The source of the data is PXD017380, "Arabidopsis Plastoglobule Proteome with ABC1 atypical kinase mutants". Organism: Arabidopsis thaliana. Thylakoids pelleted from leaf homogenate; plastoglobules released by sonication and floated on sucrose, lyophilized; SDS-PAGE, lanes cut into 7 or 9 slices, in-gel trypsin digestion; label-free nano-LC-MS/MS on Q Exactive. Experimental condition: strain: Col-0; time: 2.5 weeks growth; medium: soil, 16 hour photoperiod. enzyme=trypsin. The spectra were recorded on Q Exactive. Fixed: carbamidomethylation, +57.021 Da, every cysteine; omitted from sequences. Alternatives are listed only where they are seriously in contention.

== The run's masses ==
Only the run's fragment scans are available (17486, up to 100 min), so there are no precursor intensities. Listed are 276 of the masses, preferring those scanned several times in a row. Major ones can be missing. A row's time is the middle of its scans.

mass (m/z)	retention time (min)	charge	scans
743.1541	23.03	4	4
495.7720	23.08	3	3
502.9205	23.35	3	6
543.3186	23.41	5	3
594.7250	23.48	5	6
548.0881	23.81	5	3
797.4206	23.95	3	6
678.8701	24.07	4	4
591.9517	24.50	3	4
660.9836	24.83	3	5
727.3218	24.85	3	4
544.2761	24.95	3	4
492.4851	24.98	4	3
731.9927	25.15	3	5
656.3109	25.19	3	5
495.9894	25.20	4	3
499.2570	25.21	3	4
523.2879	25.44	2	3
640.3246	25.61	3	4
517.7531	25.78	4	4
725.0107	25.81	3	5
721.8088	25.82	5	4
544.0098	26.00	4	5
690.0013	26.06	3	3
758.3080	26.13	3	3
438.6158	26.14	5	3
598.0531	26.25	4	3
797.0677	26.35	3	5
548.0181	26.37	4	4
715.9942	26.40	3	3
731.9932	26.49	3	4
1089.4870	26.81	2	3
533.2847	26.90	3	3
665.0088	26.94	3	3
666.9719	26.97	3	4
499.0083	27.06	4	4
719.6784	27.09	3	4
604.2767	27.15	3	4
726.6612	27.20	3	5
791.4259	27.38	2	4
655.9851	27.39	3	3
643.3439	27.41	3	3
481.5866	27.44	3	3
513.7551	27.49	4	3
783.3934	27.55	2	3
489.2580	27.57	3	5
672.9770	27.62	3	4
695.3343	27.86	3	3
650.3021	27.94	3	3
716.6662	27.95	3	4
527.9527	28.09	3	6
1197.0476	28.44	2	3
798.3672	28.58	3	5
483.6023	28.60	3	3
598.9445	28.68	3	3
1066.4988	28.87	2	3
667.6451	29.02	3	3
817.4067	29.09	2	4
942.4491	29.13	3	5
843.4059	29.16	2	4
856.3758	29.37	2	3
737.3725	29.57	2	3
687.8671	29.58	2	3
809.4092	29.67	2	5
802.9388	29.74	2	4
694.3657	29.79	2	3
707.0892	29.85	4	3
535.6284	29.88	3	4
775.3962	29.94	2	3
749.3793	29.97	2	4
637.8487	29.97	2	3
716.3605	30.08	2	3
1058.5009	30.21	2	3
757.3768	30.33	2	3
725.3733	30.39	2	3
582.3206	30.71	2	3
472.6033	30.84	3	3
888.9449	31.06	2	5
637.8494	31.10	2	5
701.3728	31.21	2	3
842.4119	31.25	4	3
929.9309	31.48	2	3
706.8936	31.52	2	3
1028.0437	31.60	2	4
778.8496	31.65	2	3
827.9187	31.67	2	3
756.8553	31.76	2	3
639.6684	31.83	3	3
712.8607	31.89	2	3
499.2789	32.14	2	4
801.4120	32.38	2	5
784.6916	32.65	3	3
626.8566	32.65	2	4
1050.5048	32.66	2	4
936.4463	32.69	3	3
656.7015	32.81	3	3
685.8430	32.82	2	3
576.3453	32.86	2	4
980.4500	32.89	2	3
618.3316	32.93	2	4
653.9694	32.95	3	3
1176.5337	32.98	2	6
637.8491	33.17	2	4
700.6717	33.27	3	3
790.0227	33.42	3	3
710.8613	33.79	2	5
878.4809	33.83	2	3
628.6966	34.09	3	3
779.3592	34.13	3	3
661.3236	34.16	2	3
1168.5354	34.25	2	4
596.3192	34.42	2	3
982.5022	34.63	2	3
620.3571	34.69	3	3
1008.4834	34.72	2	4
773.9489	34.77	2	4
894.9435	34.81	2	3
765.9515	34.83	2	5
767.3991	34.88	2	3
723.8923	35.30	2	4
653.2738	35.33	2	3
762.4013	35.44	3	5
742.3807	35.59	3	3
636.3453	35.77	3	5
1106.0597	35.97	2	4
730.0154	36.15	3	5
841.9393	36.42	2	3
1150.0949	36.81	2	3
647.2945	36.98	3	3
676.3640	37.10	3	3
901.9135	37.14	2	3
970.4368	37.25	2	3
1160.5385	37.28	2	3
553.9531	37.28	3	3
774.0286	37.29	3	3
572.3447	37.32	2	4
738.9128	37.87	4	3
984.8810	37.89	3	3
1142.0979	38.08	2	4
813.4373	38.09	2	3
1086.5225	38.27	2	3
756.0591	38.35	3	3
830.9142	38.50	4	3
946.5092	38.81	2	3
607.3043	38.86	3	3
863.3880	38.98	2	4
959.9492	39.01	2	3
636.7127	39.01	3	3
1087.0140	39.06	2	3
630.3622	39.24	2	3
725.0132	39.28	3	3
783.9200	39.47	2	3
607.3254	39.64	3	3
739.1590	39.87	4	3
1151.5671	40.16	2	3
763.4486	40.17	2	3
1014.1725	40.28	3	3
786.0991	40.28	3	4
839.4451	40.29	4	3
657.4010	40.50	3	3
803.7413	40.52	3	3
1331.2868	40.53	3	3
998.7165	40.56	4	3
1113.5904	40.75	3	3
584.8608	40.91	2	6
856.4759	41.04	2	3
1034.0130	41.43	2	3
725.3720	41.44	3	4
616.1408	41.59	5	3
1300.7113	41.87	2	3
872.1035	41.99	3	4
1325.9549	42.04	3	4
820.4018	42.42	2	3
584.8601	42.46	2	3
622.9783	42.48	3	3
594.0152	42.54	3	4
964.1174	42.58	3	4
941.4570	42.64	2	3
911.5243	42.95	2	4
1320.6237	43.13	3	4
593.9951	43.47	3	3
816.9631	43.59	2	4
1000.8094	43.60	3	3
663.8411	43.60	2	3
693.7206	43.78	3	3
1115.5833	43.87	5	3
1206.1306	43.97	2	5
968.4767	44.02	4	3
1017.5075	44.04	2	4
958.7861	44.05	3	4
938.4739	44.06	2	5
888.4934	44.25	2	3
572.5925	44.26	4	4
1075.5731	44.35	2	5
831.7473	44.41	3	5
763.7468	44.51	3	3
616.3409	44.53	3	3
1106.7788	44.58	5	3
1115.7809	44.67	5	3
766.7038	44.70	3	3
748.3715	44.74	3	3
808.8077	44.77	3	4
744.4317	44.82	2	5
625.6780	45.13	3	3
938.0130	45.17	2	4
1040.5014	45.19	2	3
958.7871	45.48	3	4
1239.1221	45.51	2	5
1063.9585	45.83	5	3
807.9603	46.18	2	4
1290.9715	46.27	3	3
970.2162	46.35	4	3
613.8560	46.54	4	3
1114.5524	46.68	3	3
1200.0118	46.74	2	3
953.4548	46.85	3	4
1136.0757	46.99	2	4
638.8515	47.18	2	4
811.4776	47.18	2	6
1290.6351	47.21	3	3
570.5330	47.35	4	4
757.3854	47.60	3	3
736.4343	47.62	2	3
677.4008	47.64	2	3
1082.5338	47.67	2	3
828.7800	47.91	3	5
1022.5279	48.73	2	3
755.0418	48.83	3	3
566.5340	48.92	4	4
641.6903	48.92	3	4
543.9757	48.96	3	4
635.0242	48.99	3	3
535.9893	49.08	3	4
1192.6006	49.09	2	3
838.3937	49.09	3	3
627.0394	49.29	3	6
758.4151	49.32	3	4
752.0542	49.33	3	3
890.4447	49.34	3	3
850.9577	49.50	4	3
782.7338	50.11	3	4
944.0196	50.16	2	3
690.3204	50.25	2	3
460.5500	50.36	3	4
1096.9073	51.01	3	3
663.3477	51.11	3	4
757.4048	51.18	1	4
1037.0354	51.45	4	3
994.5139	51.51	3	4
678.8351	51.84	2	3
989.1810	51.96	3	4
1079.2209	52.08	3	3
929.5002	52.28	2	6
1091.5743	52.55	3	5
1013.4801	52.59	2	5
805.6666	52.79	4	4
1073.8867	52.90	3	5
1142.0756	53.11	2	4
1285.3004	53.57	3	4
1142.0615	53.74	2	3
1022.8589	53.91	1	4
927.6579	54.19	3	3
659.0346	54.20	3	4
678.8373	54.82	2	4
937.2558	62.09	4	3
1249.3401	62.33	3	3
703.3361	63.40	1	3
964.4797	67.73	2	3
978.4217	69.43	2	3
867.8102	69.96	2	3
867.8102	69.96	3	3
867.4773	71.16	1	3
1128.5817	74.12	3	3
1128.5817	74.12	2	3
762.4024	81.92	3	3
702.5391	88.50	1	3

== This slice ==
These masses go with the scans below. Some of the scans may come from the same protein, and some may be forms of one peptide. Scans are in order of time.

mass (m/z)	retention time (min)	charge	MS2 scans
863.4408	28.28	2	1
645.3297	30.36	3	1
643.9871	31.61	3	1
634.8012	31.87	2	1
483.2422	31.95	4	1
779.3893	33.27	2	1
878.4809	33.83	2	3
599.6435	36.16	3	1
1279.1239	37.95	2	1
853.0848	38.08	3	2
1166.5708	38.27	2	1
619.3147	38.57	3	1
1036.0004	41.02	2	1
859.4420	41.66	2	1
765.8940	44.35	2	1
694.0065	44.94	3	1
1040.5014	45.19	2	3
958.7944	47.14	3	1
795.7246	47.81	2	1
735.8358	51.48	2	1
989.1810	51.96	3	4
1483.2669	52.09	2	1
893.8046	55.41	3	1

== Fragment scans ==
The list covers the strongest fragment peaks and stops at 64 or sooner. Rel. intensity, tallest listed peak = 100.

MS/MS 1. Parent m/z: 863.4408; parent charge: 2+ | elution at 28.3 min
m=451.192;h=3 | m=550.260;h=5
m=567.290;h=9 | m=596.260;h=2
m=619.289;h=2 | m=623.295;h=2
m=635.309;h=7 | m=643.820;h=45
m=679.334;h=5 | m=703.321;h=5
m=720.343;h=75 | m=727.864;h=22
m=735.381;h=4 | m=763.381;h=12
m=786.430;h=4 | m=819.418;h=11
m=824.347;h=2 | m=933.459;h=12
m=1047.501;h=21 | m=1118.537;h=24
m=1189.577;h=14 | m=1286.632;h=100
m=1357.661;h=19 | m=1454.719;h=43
Call: SIAPAPAANNVPYGNNR (confident)
Fragment assignments: 623.295 -> y5, 720.343 -> y6, 819.418 -> y7, 933.459 -> y8, 1047.501 -> y9, 1118.537 -> y10, 1189.577 -> y11, 1286.632 -> y12, 643.820 -> y12(2+), 1357.661 -> y13, 679.334 -> y13(2+), 1454.719 -> y14, 727.864 -> y14(2+), 763.381 -> y15(2+), 703.321 -> y6-17, 635.309 -> y12-17(2+), 567.290 -> internal-PAANNV

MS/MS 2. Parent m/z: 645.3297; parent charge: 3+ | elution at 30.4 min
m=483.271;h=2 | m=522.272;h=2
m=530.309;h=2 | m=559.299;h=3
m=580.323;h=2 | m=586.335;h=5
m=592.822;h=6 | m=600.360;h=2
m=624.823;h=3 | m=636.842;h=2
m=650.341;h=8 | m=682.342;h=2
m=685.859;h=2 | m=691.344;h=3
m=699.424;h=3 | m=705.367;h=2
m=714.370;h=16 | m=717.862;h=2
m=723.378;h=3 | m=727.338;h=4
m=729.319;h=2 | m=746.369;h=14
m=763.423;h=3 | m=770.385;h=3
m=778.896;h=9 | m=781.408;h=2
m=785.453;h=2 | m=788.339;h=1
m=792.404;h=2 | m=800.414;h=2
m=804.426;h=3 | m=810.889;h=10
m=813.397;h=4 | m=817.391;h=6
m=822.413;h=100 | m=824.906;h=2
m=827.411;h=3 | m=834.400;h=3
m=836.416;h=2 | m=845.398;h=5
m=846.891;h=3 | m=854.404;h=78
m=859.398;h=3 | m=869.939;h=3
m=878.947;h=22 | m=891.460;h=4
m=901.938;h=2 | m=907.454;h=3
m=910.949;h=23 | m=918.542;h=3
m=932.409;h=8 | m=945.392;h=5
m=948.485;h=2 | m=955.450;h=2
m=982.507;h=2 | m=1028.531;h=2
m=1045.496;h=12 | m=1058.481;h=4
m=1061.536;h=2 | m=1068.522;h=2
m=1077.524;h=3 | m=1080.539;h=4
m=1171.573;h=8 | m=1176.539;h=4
Call: ILSEGADRAEELGAVTM[Oxidation]R (confident)
Fragment assignments: 522.272 -> y4, 650.341 -> y6, 763.423 -> y7, 624.823 -> y11(2+), 682.342 -> y12(2+), 717.862 -> y13(2+), 746.369 -> y14(2+), 810.889 -> y15(2+), 854.404 -> y16(2+), 910.949 -> y17(2+), 1171.573 -> b11, 586.335 -> y6-64, 699.424 -> y7-64, 592.822 -> y11-64(2+), 685.859 -> y13-64(2+), 714.370 -> y14-64(2+), 778.896 -> y15-64(2+), 822.413 -> y16-64(2+), 845.398 -> y16-18(2+), 878.947 -> y17-64(2+), 901.938 -> y17-18(2+)

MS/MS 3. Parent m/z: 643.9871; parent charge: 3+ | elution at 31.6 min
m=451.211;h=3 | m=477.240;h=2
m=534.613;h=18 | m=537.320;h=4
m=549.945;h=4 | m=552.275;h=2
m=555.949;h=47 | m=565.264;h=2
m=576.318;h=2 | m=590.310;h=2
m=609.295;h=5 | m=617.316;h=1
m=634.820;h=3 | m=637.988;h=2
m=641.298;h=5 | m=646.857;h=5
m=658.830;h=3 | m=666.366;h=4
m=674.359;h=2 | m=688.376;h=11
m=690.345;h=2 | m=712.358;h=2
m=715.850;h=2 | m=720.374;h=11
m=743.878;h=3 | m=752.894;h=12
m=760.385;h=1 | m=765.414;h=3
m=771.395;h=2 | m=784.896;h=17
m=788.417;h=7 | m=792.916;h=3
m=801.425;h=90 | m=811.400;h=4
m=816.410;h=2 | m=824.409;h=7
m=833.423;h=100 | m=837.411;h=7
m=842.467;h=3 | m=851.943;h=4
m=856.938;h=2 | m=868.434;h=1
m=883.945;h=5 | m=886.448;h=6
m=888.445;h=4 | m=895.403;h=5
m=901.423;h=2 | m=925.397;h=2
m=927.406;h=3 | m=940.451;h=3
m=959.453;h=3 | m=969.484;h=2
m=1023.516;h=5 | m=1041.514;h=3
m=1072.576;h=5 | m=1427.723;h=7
Call: YTPEM[Oxidation]LREEVEAYKR (confident)
Fragment assignments: 537.320 -> y4, 666.366 -> y5, 1023.516 -> y8, 590.310 -> y9(2+), 646.857 -> y10(2+), 720.374 -> y11(2+), 784.896 -> y12(2+), 833.423 -> y13(2+), 555.949 -> y13(3+), 883.945 -> y14(2+), 688.376 -> y11-64(2+), 752.894 -> y12-64(2+), 801.425 -> y13-64(2+), 824.409 -> y13-18(2+), 851.943 -> y14-64(2+), 637.988 -> precursor-18(3+)

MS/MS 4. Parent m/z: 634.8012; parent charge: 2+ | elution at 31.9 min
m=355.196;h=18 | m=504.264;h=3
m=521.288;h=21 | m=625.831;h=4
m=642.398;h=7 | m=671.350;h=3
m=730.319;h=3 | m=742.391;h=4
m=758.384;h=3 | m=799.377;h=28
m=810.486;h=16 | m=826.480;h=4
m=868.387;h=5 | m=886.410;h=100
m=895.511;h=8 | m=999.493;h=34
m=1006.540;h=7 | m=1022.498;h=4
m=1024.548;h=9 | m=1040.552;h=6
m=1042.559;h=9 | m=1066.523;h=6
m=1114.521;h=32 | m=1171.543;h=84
Call: not identified

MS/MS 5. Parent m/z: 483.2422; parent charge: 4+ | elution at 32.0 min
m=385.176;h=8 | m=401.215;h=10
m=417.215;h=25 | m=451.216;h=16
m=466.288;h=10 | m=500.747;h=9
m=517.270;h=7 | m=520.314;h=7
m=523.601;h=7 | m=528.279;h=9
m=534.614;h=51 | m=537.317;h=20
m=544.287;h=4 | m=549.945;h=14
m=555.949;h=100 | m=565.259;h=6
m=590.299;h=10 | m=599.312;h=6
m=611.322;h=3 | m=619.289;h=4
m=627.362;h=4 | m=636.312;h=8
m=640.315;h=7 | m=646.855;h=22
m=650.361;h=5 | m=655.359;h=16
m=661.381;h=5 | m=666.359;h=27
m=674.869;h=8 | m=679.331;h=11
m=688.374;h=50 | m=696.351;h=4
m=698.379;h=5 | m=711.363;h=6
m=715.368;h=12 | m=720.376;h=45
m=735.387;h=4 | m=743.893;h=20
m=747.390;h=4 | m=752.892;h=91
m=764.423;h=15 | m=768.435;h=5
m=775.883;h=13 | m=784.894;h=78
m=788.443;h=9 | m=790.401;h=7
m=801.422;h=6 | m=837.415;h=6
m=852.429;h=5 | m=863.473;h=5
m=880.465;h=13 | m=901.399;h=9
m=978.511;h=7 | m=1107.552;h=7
The same neutral mass as scan 3, in a different charge state and at about the same time. Shared peaks include that scan's y4, y5, y10(2+), y11(2+), y12(2+) and y13(3+).
Call: YTPEM[Oxidation]LREEVEAYKR (confident)
Fragment assignments: 537.317 -> y4, 666.359 -> y5, 646.855 -> y10(2+), 720.376 -> y11(2+), 784.894 -> y12(2+), 523.601 -> y12(3+), 555.949 -> y13(3+), 417.215 -> y13(4+), 688.374 -> y11-64(2+), 711.363 -> y11-18(2+), 752.892 -> y12-64(2+), 775.883 -> y12-18(2+), 528.279 -> internal-LREE

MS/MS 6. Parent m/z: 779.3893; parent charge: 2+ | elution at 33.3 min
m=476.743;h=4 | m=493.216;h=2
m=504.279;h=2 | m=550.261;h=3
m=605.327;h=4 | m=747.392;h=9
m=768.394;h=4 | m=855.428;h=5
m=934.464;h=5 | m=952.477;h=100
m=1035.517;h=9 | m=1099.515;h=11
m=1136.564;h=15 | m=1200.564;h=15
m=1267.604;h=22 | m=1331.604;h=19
Call: IIMTM[Oxidation]PSYTSLER (confident)
Fragment assignments: 504.279 -> y4, 605.327 -> y5, 768.394 -> y6, 855.428 -> y7, 952.477 -> y8, 476.743 -> y8(2+), 1099.515 -> y9, 550.261 -> y9(2+), 1200.564 -> y10, 1331.604 -> y11, 934.464 -> y8-18, 1035.517 -> y9-64, 1136.564 -> y10-64, 1267.604 -> y11-64, 747.392 -> precursor-64(2+), 493.216 -> internal-IMTM[Oxidation]

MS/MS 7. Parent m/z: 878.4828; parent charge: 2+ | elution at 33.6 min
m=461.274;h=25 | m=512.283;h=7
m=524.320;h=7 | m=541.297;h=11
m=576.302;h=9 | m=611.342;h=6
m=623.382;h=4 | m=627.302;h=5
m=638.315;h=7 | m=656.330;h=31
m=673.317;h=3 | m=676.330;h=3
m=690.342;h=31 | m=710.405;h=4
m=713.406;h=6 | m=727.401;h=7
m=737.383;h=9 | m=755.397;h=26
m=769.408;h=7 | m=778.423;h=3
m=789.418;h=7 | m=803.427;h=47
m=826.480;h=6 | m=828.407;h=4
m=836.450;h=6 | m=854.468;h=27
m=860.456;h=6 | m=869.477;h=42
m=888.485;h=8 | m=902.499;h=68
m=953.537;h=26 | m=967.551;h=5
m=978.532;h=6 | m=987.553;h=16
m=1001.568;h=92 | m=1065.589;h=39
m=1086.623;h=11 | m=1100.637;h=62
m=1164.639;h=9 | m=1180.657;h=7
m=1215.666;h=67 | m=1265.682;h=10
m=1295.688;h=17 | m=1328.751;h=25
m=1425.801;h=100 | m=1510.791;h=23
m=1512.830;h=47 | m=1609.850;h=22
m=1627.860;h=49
Call: KDSPLDVVVINDTGGVK (confident)
Fragment assignments: 461.274 -> y5, 576.302 -> y6, 690.342 -> y7, 803.427 -> y8, 902.499 -> y9, 1001.568 -> y10, 1100.637 -> y11, 1215.666 -> y12, 1328.751 -> y13, 1425.801 -> y14, 713.406 -> y14(2+), 1512.830 -> y15, 1627.860 -> y16, 541.297 -> b5, 656.330 -> b6, 755.397 -> b7, 854.468 -> b8, 953.537 -> b9, 1180.657 -> b11, 1295.688 -> b12, 1510.791 -> b15, 1609.850 -> b16, 673.317 -> y7-17, 638.315 -> b6-18, 737.383 -> b7-18, 836.450 -> b8-18, 727.401 -> a7, 869.477 -> precursor-18(2+), 623.382 -> internal-PLDVVV

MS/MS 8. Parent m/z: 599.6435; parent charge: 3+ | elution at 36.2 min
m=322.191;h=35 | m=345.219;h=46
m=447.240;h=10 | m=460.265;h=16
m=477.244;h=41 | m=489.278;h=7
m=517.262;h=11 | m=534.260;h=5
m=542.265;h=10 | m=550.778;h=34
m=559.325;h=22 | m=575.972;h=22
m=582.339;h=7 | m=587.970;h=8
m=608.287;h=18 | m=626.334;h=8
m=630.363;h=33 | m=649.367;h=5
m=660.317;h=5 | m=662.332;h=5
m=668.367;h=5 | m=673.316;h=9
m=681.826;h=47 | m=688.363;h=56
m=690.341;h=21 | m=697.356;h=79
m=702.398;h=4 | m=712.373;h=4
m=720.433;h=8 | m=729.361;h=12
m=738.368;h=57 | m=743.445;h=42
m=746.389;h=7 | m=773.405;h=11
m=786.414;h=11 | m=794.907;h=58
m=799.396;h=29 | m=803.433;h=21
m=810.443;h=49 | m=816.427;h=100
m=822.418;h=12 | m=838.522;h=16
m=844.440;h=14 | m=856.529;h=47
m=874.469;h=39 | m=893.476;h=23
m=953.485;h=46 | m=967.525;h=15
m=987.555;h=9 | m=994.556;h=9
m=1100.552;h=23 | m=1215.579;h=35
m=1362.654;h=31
Call: AHLLFDFHQEVDGLR (confident)
Fragment assignments: 345.219 -> y3, 559.325 -> y5, 688.363 -> y6, 816.427 -> y7, 953.485 -> y8, 477.244 -> y8(2+), 1100.552 -> y9, 550.778 -> y9(2+), 1215.579 -> y10, 608.287 -> y10(2+), 1362.654 -> y11, 681.826 -> y11(2+), 738.368 -> y12(2+), 794.907 -> y13(2+), 322.191 -> b3, 582.339 -> b5, 697.356 -> b6, 844.440 -> b7, 799.396 -> y7-17, 542.265 -> y9-17(2+), 673.316 -> y11-17(2+), 729.361 -> y12-18(2+), 660.317 -> b11-18(2+)

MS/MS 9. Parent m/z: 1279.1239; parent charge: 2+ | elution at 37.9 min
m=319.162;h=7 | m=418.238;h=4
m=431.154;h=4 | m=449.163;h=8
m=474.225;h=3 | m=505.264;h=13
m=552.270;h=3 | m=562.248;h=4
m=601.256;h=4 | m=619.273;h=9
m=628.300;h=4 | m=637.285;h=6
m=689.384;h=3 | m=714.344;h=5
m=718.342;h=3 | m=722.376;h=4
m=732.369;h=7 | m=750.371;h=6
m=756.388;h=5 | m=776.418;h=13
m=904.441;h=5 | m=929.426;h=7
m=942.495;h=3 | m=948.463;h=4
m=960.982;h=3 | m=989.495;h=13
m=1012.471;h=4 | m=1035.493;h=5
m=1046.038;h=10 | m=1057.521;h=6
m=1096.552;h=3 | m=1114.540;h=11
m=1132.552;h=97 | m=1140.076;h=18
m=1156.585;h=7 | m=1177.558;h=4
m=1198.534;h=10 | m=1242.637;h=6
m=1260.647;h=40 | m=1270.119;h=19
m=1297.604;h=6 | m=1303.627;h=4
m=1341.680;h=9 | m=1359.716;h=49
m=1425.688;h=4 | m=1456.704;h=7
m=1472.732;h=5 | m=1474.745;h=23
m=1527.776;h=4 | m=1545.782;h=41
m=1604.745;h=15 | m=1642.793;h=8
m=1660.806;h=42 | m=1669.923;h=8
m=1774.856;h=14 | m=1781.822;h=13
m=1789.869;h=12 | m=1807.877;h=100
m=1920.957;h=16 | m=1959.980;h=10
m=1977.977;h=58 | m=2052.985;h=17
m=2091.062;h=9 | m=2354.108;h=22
Call: YDSTLGIFDADVKPSGDSALSVDGK (confident)
Fragment assignments: 319.162 -> y3, 505.264 -> y5, 689.384 -> y7, 776.418 -> y8, 948.463 -> y10, 1035.493 -> y11, 1132.552 -> y12, 1260.647 -> y13, 1359.716 -> y14, 1474.745 -> y15, 1545.782 -> y16, 1660.806 -> y17, 1807.877 -> y18, 904.441 -> y18(2+), 1920.957 -> y19, 960.982 -> y19(2+), 1977.977 -> y20, 989.495 -> y20(2+), 2091.062 -> y21, 1046.038 -> y21(2+), 1096.552 -> y22(2+), 1140.076 -> y23(2+), 637.285 -> b6, 750.371 -> b7, 1012.471 -> b9, 1198.534 -> b11, 1297.604 -> b12, 1425.688 -> b13, 1781.822 -> b17, 2052.985 -> b20, 2354.108 -> b23, 1177.558 -> b23(2+), 1114.540 -> y12-18, 1242.637 -> y13-18, 1527.776 -> y16-18, 1642.793 -> y17-18, 1789.869 -> y18-18, 1959.980 -> y20-18, 449.163 -> b4-18, 562.248 -> b5-18, 619.273 -> b6-18, 722.376 -> a7, 1270.119 -> precursor-18(2+)

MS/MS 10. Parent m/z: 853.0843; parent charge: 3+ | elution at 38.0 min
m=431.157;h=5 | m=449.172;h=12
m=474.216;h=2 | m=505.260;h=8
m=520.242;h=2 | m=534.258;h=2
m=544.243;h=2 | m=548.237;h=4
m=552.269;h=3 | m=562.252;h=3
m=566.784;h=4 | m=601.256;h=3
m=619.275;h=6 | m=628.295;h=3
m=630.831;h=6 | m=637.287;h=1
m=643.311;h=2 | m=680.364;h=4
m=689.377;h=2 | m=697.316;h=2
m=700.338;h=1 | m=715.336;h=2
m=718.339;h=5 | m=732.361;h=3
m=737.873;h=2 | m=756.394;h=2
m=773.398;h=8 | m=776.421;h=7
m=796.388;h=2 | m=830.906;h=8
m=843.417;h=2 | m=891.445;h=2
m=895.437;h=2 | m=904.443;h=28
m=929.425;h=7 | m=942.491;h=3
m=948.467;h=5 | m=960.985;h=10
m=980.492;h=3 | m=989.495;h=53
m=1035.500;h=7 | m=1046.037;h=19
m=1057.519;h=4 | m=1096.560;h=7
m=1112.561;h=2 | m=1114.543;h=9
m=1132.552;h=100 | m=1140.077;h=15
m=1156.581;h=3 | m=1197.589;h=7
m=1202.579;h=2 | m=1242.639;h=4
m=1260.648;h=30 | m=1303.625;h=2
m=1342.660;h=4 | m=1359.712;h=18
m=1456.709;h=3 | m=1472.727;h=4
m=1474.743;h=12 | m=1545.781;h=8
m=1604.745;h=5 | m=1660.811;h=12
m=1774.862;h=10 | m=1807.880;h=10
The same neutral mass as scan 9, in a different charge state and at about the same time. Shared peaks include that scan's y17, y18, y18(2+), y19(2+), y20(2+), y21(2+), y22(2+) and y23(2+).
Call: YDSTLGIFDADVKPSGDSALSVDGK (confident)
Fragment assignments: 505.260 -> y5, 776.421 -> y8, 891.445 -> y9, 948.467 -> y10, 1035.500 -> y11, 1132.552 -> y12, 566.784 -> y12(2+), 1260.648 -> y13, 630.831 -> y13(2+), 1359.712 -> y14, 680.364 -> y14(2+), 1474.743 -> y15, 737.873 -> y15(2+), 1545.781 -> y16, 773.398 -> y16(2+), 1660.811 -> y17, 830.906 -> y17(2+), 1807.880 -> y18, 904.443 -> y18(2+), 960.985 -> y19(2+), 989.495 -> y20(2+), 1046.037 -> y21(2+), 1096.560 -> y22(2+), 1140.077 -> y23(2+), 1197.589 -> y24(2+), 637.287 -> b6, 1114.543 -> y12-18, 1242.639 -> y13-18, 895.437 -> y18-18(2+), 980.492 -> y20-18(2+), 449.172 -> b4-18, 562.252 -> b5-18, 619.275 -> b6-18, 732.361 -> b7-18, 796.388 -> b15-18(2+)

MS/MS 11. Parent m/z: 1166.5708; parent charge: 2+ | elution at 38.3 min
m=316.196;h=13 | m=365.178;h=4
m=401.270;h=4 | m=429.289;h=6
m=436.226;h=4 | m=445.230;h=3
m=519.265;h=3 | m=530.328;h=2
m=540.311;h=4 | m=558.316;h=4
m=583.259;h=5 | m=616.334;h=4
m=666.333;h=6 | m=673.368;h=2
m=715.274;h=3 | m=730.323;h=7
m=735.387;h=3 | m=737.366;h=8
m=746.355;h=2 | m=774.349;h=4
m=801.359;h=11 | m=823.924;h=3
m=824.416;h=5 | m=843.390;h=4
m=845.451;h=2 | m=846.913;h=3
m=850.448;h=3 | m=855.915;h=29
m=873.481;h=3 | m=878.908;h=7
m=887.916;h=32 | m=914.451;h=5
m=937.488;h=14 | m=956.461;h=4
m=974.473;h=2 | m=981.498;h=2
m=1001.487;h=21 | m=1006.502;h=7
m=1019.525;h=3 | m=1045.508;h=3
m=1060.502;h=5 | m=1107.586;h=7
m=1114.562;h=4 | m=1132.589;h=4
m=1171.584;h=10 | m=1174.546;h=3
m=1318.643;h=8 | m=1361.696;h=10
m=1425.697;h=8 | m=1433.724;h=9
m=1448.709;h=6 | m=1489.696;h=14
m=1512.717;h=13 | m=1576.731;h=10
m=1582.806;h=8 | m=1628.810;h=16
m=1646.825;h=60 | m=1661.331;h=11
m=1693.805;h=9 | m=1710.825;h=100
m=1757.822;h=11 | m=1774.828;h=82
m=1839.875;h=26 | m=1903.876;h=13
Call: TTLIEPTSGNM[Oxidation]GISLAFM[Dioxidation]AAMK (possible) / TTLIEPTSGNM[Oxidation]GISLAFMAAM[Dioxidation]K (possible)
Fragment assignments under the best match: 583.259 -> y5, 730.323 -> y6, 801.359 -> y7, 914.451 -> y8, 1001.487 -> y9, 1114.562 -> y10, 1171.584 -> y11, 1318.643 -> y12, 1489.696 -> y14, 1576.731 -> y15, 1774.828 -> y17, 887.916 -> y17(2+), 1903.876 -> y18, 558.316 -> b5, 1425.697 -> y14-64, 1512.717 -> y15-64, 1710.825 -> y17-64, 1757.822 -> y17-17, 855.915 -> y17-64(2+), 878.908 -> y17-18(2+), 1839.875 -> y18-64, 540.311 -> b5-18

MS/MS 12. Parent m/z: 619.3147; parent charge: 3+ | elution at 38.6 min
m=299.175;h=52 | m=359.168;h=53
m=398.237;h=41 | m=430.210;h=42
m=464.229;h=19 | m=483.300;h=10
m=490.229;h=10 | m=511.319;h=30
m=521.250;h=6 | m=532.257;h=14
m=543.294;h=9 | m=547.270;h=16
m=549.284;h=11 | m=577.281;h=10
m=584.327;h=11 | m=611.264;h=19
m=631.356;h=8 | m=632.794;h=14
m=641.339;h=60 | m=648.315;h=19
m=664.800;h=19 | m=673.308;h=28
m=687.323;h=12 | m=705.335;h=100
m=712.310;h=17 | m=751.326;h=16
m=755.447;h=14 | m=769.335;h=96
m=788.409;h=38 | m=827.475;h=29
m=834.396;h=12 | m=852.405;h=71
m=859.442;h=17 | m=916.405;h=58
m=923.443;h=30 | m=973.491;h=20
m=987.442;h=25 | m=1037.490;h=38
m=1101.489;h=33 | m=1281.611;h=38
Call: AQVVIPFNAFGTM[Oxidation]AM[Oxidation]AR (confident)
Fragment assignments: 464.229 -> y4, 611.264 -> y5, 712.310 -> y6, 769.335 -> y7, 916.405 -> y8, 987.442 -> y9, 1101.489 -> y10, 673.308 -> y12(2+), 299.175 -> b3, 398.237 -> b4, 511.319 -> b5, 755.447 -> b7, 547.270 -> y5-64, 648.315 -> y6-64, 705.335 -> y7-64, 751.326 -> y7-18, 852.405 -> y8-64, 923.443 -> y9-64, 1037.490 -> y10-64, 1281.611 -> y12-64, 664.800 -> y12-17(2+), 430.210 -> internal-PFNA, 577.281 -> internal-PFNAF

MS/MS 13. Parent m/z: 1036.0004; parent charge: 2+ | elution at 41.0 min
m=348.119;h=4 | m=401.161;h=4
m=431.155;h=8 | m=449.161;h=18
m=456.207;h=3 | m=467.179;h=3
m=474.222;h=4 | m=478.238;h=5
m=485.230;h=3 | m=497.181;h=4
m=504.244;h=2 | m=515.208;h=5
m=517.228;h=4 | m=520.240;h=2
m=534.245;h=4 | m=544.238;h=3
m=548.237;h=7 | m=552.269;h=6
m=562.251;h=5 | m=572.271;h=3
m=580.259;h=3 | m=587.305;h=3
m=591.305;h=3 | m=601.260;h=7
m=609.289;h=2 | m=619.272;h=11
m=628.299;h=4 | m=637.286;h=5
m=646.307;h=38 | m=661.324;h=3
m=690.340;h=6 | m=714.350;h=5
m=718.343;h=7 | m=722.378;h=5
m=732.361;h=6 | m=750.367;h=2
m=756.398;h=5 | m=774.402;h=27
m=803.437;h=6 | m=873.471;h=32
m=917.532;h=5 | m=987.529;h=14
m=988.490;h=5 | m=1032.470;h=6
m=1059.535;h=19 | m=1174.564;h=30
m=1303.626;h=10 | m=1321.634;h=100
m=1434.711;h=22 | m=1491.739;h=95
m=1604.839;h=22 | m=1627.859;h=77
Compared with scan 10, the neutral mass is about 486.24 Da lighter. The peaks in common include that scan's b6. Moved by the same mass: scan 10's y12 to 646.307 (y7 here), y13 to 774.402 (y8 here), y14 to 873.471 (y9 here), y15 to 988.490 (y10 here), y16 to 1059.535 (y11 here).
Call: YDSTLGIFDADVKPSGDSAL (confident)
Fragment assignments: 646.307 -> y7, 774.402 -> y8, 873.471 -> y9, 988.490 -> y10, 1059.535 -> y11, 1174.564 -> y12, 1321.634 -> y13, 661.324 -> y13(2+), 1434.711 -> y14, 1491.739 -> y15, 1604.839 -> y16, 467.179 -> b4, 580.259 -> b5, 637.286 -> b6, 750.367 -> b7, 628.299 -> y7-18, 756.398 -> y8-18, 1303.626 -> y13-18, 348.119 -> b3-18, 562.251 -> b5-18, 619.272 -> b6-18, 732.361 -> b7-18, 552.269 -> a5, 609.289 -> a6, 722.378 -> a7

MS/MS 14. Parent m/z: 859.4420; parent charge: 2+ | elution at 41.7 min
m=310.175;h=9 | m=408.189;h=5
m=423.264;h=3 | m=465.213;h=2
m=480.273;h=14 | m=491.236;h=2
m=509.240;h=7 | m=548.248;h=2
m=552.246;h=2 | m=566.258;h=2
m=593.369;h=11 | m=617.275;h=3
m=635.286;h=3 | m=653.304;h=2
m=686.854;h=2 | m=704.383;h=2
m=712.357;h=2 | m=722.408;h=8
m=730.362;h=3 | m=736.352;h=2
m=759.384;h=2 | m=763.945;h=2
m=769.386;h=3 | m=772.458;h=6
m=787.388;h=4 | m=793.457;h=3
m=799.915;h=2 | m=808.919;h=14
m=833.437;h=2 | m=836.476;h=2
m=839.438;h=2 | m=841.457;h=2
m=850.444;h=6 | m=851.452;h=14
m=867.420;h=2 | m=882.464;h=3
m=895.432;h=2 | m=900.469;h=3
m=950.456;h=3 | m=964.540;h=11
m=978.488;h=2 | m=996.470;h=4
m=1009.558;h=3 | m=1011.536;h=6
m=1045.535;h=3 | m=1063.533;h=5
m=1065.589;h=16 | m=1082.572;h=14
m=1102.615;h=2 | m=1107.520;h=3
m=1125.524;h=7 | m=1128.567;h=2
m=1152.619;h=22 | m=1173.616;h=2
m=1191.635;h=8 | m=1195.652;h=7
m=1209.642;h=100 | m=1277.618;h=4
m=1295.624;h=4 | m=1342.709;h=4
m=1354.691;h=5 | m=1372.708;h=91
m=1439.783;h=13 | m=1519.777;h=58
Call: TPFYGSTLEELGLYK (confident)
Fragment assignments: 310.175 -> y2, 423.264 -> y3, 593.369 -> y5, 722.408 -> y6, 851.452 -> y7, 964.540 -> y8, 1065.589 -> y9, 1152.619 -> y10, 1209.642 -> y11, 1372.708 -> y12, 686.854 -> y12(2+), 1519.777 -> y13, 808.919 -> y14(2+), 509.240 -> b4, 566.258 -> b5, 653.304 -> b6, 867.420 -> b8, 996.470 -> b9, 1125.524 -> b10, 1295.624 -> b12, 833.437 -> y7-18, 1191.635 -> y11-18, 1354.691 -> y12-18, 799.915 -> y14-18(2+), 491.236 -> b4-18, 548.248 -> b5-18, 635.286 -> b6-18, 1107.520 -> b10-18, 1277.618 -> b12-18, 839.438 -> a8, 850.444 -> precursor-18(2+), 465.213 -> internal-PFYG, 552.246 -> internal-PFYGS

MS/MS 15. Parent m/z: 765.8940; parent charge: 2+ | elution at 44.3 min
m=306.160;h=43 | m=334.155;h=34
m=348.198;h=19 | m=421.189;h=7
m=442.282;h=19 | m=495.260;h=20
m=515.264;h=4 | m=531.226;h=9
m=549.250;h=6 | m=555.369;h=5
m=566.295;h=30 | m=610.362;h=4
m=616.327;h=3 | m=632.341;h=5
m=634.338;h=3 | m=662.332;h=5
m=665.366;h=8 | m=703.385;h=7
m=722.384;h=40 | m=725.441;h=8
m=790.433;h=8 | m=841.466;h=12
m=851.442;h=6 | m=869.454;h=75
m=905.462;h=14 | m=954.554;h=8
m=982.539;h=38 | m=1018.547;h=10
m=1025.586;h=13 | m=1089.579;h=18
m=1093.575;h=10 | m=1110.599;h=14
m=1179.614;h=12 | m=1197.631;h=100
Call: FWSQIFGVAFSNK (confident)
Fragment assignments: 495.260 -> y4, 566.295 -> y5, 665.366 -> y6, 722.384 -> y7, 869.454 -> y8, 982.539 -> y9, 1110.599 -> y10, 1197.631 -> y11, 334.155 -> b2, 421.189 -> b3, 549.250 -> b4, 662.332 -> b5, 851.442 -> y8-18, 1093.575 -> y10-17, 1179.614 -> y11-18, 306.160 -> a2, 634.338 -> a5, 515.264 -> internal-WSQI

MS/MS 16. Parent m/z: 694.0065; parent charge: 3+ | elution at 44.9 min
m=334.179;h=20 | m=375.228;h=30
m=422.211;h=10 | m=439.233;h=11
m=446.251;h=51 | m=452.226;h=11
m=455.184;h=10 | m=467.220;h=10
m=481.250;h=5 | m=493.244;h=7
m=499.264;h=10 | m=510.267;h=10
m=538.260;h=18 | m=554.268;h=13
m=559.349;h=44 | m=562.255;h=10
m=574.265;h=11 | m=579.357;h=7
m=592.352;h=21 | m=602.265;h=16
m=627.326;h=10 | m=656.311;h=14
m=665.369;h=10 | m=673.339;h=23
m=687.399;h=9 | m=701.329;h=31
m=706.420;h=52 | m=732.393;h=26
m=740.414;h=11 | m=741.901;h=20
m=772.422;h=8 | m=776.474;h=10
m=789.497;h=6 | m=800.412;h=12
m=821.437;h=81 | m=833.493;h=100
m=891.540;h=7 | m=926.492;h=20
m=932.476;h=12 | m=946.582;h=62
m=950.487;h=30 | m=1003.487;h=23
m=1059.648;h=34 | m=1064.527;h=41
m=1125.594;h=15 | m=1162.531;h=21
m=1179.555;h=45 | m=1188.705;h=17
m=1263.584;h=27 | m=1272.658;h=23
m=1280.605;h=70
Call: YAVFGYVTDNEDFLADLK (confident)
Fragment assignments: 375.228 -> y3, 559.349 -> y5, 706.420 -> y6, 821.437 -> y7, 950.487 -> y8, 1064.527 -> y9, 1179.555 -> y10, 1280.605 -> y11, 334.179 -> b3, 481.250 -> b4, 538.260 -> b5, 701.329 -> b6, 800.412 -> b7, 932.476 -> y8-18, 1162.531 -> y10-17, 1263.584 -> y11-17, 673.339 -> a6
Probable co-eluting peptide: QILIEPIFAQWIQSAHGK, charge 3, m/z 693.73; its peaks: 499.264 -> y5, 627.326 -> y6, 926.492 -> y8, 1272.658 -> y11

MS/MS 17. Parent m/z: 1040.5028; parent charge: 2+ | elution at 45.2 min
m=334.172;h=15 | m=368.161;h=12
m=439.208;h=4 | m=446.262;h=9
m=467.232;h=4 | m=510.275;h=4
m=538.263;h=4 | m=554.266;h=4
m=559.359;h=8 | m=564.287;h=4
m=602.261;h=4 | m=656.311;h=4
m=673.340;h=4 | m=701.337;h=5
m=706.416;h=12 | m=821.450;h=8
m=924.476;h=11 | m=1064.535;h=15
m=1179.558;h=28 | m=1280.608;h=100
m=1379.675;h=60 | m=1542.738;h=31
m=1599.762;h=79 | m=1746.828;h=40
Same neutral mass as scan 16, at another charge and at about the same time. Recurring here: scan 16's b6, y6, y7, y9, y10 and y11.
Call: YAVFGYVTDNEDFLADLK (confident)
Fragment assignments: 446.262 -> y4, 706.416 -> y6, 821.450 -> y7, 1064.535 -> y9, 1179.558 -> y10, 1280.608 -> y11, 1379.675 -> y12, 1542.738 -> y13, 1599.762 -> y14, 1746.828 -> y15, 701.337 -> b6, 673.340 -> a6, 368.161 -> internal-FGY, 467.232 -> internal-VFGY

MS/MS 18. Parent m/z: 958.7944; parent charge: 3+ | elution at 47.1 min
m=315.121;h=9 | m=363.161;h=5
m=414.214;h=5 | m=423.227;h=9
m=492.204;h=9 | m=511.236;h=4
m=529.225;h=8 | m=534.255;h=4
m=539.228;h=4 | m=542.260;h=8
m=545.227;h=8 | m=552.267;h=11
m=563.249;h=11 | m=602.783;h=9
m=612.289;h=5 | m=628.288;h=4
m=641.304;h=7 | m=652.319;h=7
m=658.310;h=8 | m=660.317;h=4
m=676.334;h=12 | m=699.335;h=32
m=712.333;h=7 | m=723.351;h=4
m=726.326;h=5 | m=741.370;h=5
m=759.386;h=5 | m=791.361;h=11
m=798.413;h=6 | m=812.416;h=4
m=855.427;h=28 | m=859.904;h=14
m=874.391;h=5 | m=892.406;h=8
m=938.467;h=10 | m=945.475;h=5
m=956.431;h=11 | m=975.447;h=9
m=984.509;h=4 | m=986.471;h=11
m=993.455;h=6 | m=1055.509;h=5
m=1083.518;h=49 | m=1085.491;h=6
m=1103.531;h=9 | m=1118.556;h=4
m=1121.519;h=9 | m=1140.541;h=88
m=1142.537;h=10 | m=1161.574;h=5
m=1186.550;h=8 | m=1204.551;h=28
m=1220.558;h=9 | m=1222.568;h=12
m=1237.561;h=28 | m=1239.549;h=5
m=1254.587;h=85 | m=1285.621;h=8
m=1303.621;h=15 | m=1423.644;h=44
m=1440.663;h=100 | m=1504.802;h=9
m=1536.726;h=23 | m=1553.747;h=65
Call: TFNEALDTTQTVIWNGPMGVFEFEK (confident)
Fragment assignments: 423.227 -> y3, 552.267 -> y4, 699.335 -> y5, 798.413 -> y6, 855.427 -> y7, 986.471 -> y8, 1083.518 -> y9, 542.260 -> y9(2+), 1140.541 -> y10, 1254.587 -> y11, 1440.663 -> y12, 1553.747 -> y13, 363.161 -> b3, 492.204 -> b4, 563.249 -> b5, 676.334 -> b6, 791.361 -> b7, 892.406 -> b8, 993.455 -> b9, 1121.519 -> b10, 1222.568 -> b11, 534.255 -> y4-18, 1237.561 -> y11-17, 1423.644 -> y12-17, 712.333 -> y12-17(2+), 1536.726 -> y13-17, 545.227 -> b5-18, 658.310 -> b6-18, 874.391 -> b8-18, 975.447 -> b9-18, 1204.551 -> b11-18, 1303.621 -> b12-18, 414.214 -> internal-IWN

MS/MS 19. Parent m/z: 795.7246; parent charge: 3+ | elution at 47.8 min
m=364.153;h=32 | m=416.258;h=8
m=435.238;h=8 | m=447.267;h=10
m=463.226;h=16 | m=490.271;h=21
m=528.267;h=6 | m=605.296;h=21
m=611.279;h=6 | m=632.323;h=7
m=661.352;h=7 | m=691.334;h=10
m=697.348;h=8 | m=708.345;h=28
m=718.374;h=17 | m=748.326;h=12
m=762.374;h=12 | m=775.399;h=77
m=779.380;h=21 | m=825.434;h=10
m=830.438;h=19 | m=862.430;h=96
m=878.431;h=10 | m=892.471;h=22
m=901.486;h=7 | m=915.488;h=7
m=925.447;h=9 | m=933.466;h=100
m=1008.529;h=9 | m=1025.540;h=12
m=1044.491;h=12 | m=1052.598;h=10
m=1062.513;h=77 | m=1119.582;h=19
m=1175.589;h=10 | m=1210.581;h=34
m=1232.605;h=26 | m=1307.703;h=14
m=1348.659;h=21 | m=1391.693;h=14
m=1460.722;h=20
Call: YEAVIDAYLDGLEASGLDDLSR (confident)
Fragment assignments: 490.271 -> y4, 605.296 -> y5, 718.374 -> y6, 775.399 -> y7, 862.430 -> y8, 933.466 -> y9, 1062.513 -> y10, 1175.589 -> y11, 1232.605 -> y12, 1460.722 -> y14, 364.153 -> b3, 463.226 -> b4, 691.334 -> b6, 762.374 -> b7, 925.447 -> b8, 1210.581 -> b11, 1044.491 -> y10-18

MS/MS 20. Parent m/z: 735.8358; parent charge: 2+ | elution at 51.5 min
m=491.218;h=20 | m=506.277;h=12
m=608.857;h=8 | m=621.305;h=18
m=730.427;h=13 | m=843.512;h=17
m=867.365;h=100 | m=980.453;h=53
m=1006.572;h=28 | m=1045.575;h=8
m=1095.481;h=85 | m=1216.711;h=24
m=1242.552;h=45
Call: DLFDIMDDW[Dioxidation]LR (probable)
Fragment assignments: 506.277 -> y3, 621.305 -> y4, 867.365 -> y6, 980.453 -> y7, 1095.481 -> y8, 1242.552 -> y9, 491.218 -> b4

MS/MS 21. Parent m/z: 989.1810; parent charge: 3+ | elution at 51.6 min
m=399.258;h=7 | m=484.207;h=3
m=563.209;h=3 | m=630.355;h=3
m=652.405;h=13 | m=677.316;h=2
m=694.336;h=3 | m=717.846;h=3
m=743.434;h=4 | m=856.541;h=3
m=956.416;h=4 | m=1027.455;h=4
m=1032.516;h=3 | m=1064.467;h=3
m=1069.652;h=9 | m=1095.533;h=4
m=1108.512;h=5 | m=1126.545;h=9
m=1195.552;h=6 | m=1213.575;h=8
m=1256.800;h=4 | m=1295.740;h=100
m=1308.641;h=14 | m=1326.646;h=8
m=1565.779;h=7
Call: ADDCIGPEVETLVASLPEGGVLLLENVR (possible)
Fragment assignments: 630.355 -> y5, 743.434 -> y6, 856.541 -> y7, 1069.652 -> y10, 1295.740 -> y12

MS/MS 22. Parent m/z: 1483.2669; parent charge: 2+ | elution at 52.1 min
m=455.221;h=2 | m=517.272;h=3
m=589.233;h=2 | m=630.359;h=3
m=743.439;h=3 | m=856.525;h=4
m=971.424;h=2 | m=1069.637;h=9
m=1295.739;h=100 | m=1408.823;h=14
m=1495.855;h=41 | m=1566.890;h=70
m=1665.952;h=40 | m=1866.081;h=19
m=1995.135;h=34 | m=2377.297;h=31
Call: ADDCIGPEVETLVASLPEGGVLLLENVR (probable)
Fragment assignments: 517.272 -> y4, 630.359 -> y5, 743.439 -> y6, 856.525 -> y7, 1069.637 -> y10, 1295.739 -> y12, 1408.823 -> y13, 1495.855 -> y14, 1566.890 -> y15, 1665.952 -> y16

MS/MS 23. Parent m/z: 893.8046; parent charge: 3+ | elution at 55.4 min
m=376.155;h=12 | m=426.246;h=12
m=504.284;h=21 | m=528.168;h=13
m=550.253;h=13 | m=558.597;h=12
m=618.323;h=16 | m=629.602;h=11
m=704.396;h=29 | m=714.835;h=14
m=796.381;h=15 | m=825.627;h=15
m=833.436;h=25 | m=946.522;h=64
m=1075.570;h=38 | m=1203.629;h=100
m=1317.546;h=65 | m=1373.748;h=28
Call: GVYETPGGTILFAAVQELESLTLDR (probable)
Fragment assignments: 504.284 -> y4, 704.396 -> y6, 833.436 -> y7, 946.522 -> y8, 1075.570 -> y9, 1203.629 -> y10, 1373.748 -> y12, 550.253 -> b5

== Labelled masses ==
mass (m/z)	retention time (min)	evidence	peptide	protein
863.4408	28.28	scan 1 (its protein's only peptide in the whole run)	SIAPAPAANNVPYGNNR	SYP32 (rests on one peptide)
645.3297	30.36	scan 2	ILSEGADRAEELGAVTM[Oxidation]R	OVA4
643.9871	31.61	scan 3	YTPEM[Oxidation]LREEVEAYKR	PURA
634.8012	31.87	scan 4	unknown	-
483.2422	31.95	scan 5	YTPEM[Oxidation]LREEVEAYKR	PURA
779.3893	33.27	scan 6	IIMTM[Oxidation]PSYTSLER	CYSC1
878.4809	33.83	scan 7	KDSPLDVVVINDTGGVK	GAPA2
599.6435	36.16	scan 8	AHLLFDFHQEVDGLR	PURA
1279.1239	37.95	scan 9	YDSTLGIFDADVKPSGDSALSVDGK	GAPA2
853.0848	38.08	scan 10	YDSTLGIFDADVKPSGDSALSVDGK	GAPA2
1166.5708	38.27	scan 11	TTLIEPTSGNM[Oxidation]GISLAFM[Dioxidation]AAMK (site uncertain)	CYSC1
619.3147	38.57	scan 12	AQVVIPFNAFGTM[Oxidation]AM[Oxidation]AR	CYP38
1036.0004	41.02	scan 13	YDSTLGIFDADVKPSGDSAL	GAPA2
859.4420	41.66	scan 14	TPFYGSTLEELGLYK	CYP38
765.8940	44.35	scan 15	FWSQIFGVAFSNK	psbD
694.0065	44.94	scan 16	YAVFGYVTDNEDFLADLK	CYP38
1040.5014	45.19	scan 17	YAVFGYVTDNEDFLADLK	CYP38
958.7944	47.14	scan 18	TFNEALDTTQTVIWNGPMGVFEFEK	At1g56190
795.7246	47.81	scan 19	YEAVIDAYLDGLEASGLDDLSR	Transaldolase (A0A654G0W2)
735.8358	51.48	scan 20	DLFDIMDDW[Dioxidation]LR	psbD
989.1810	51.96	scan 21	ADDCIGPEVETLVASLPEGGVLLLENVR (uncertain)	At1g56190, if the peptide is right
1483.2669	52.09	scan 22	ADDCIGPEVETLVASLPEGGVLLLENVR	At1g56190
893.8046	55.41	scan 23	GVYETPGGTILFAAVQELESLTLDR	Conserved oligomeric Golgi complex subunit 2 (A0A7G2F0N3)

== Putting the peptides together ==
- Scans 3, 5 and 8: 2 peptides of Adenylosuccinate synthetase, chloroplastic (PURA, Q96529). These scans cover residues 169-183 and 243-257 of its 490 residues.
- Scans 6 and 11: 2 peptides of Bifunctional L-3-cyanoalanine synthase/cysteine synthase C1, mitochondrial (CYSC1, Q9S757). These scans cover residues 112-133 and 137-149 of its 368 residues.
- Scans 7, 9, 10 and 13: 3 peptides of Glyceraldehyde-3-phosphate dehydrogenase GAPA2, chloroplastic (GAPA2, Q9LPW0). These scans cover residues 87-103 and 111-135 of its 399 residues.
- Scans 12, 14, 16 and 17: 3 peptides of Peptidyl-prolyl cis-trans isomerase CYP38, chloroplastic (CYP38, Q9SSA5). These scans cover residues 330-361 and 394-411 of its 437 residues.
- Scans 15 and 20: 2 peptides of Photosystem II D2 protein (psbD, P56761). These scans cover residues 14-24 and 253-265 of its 353 residues.
- Scans 18 and 22: 2 peptides of Phosphoglycerate kinase 2, chloroplastic (At1g56190, P50318). These scans cover residues 167-194 and 379-403 of its 478 residues. Scan 21 may belong here too.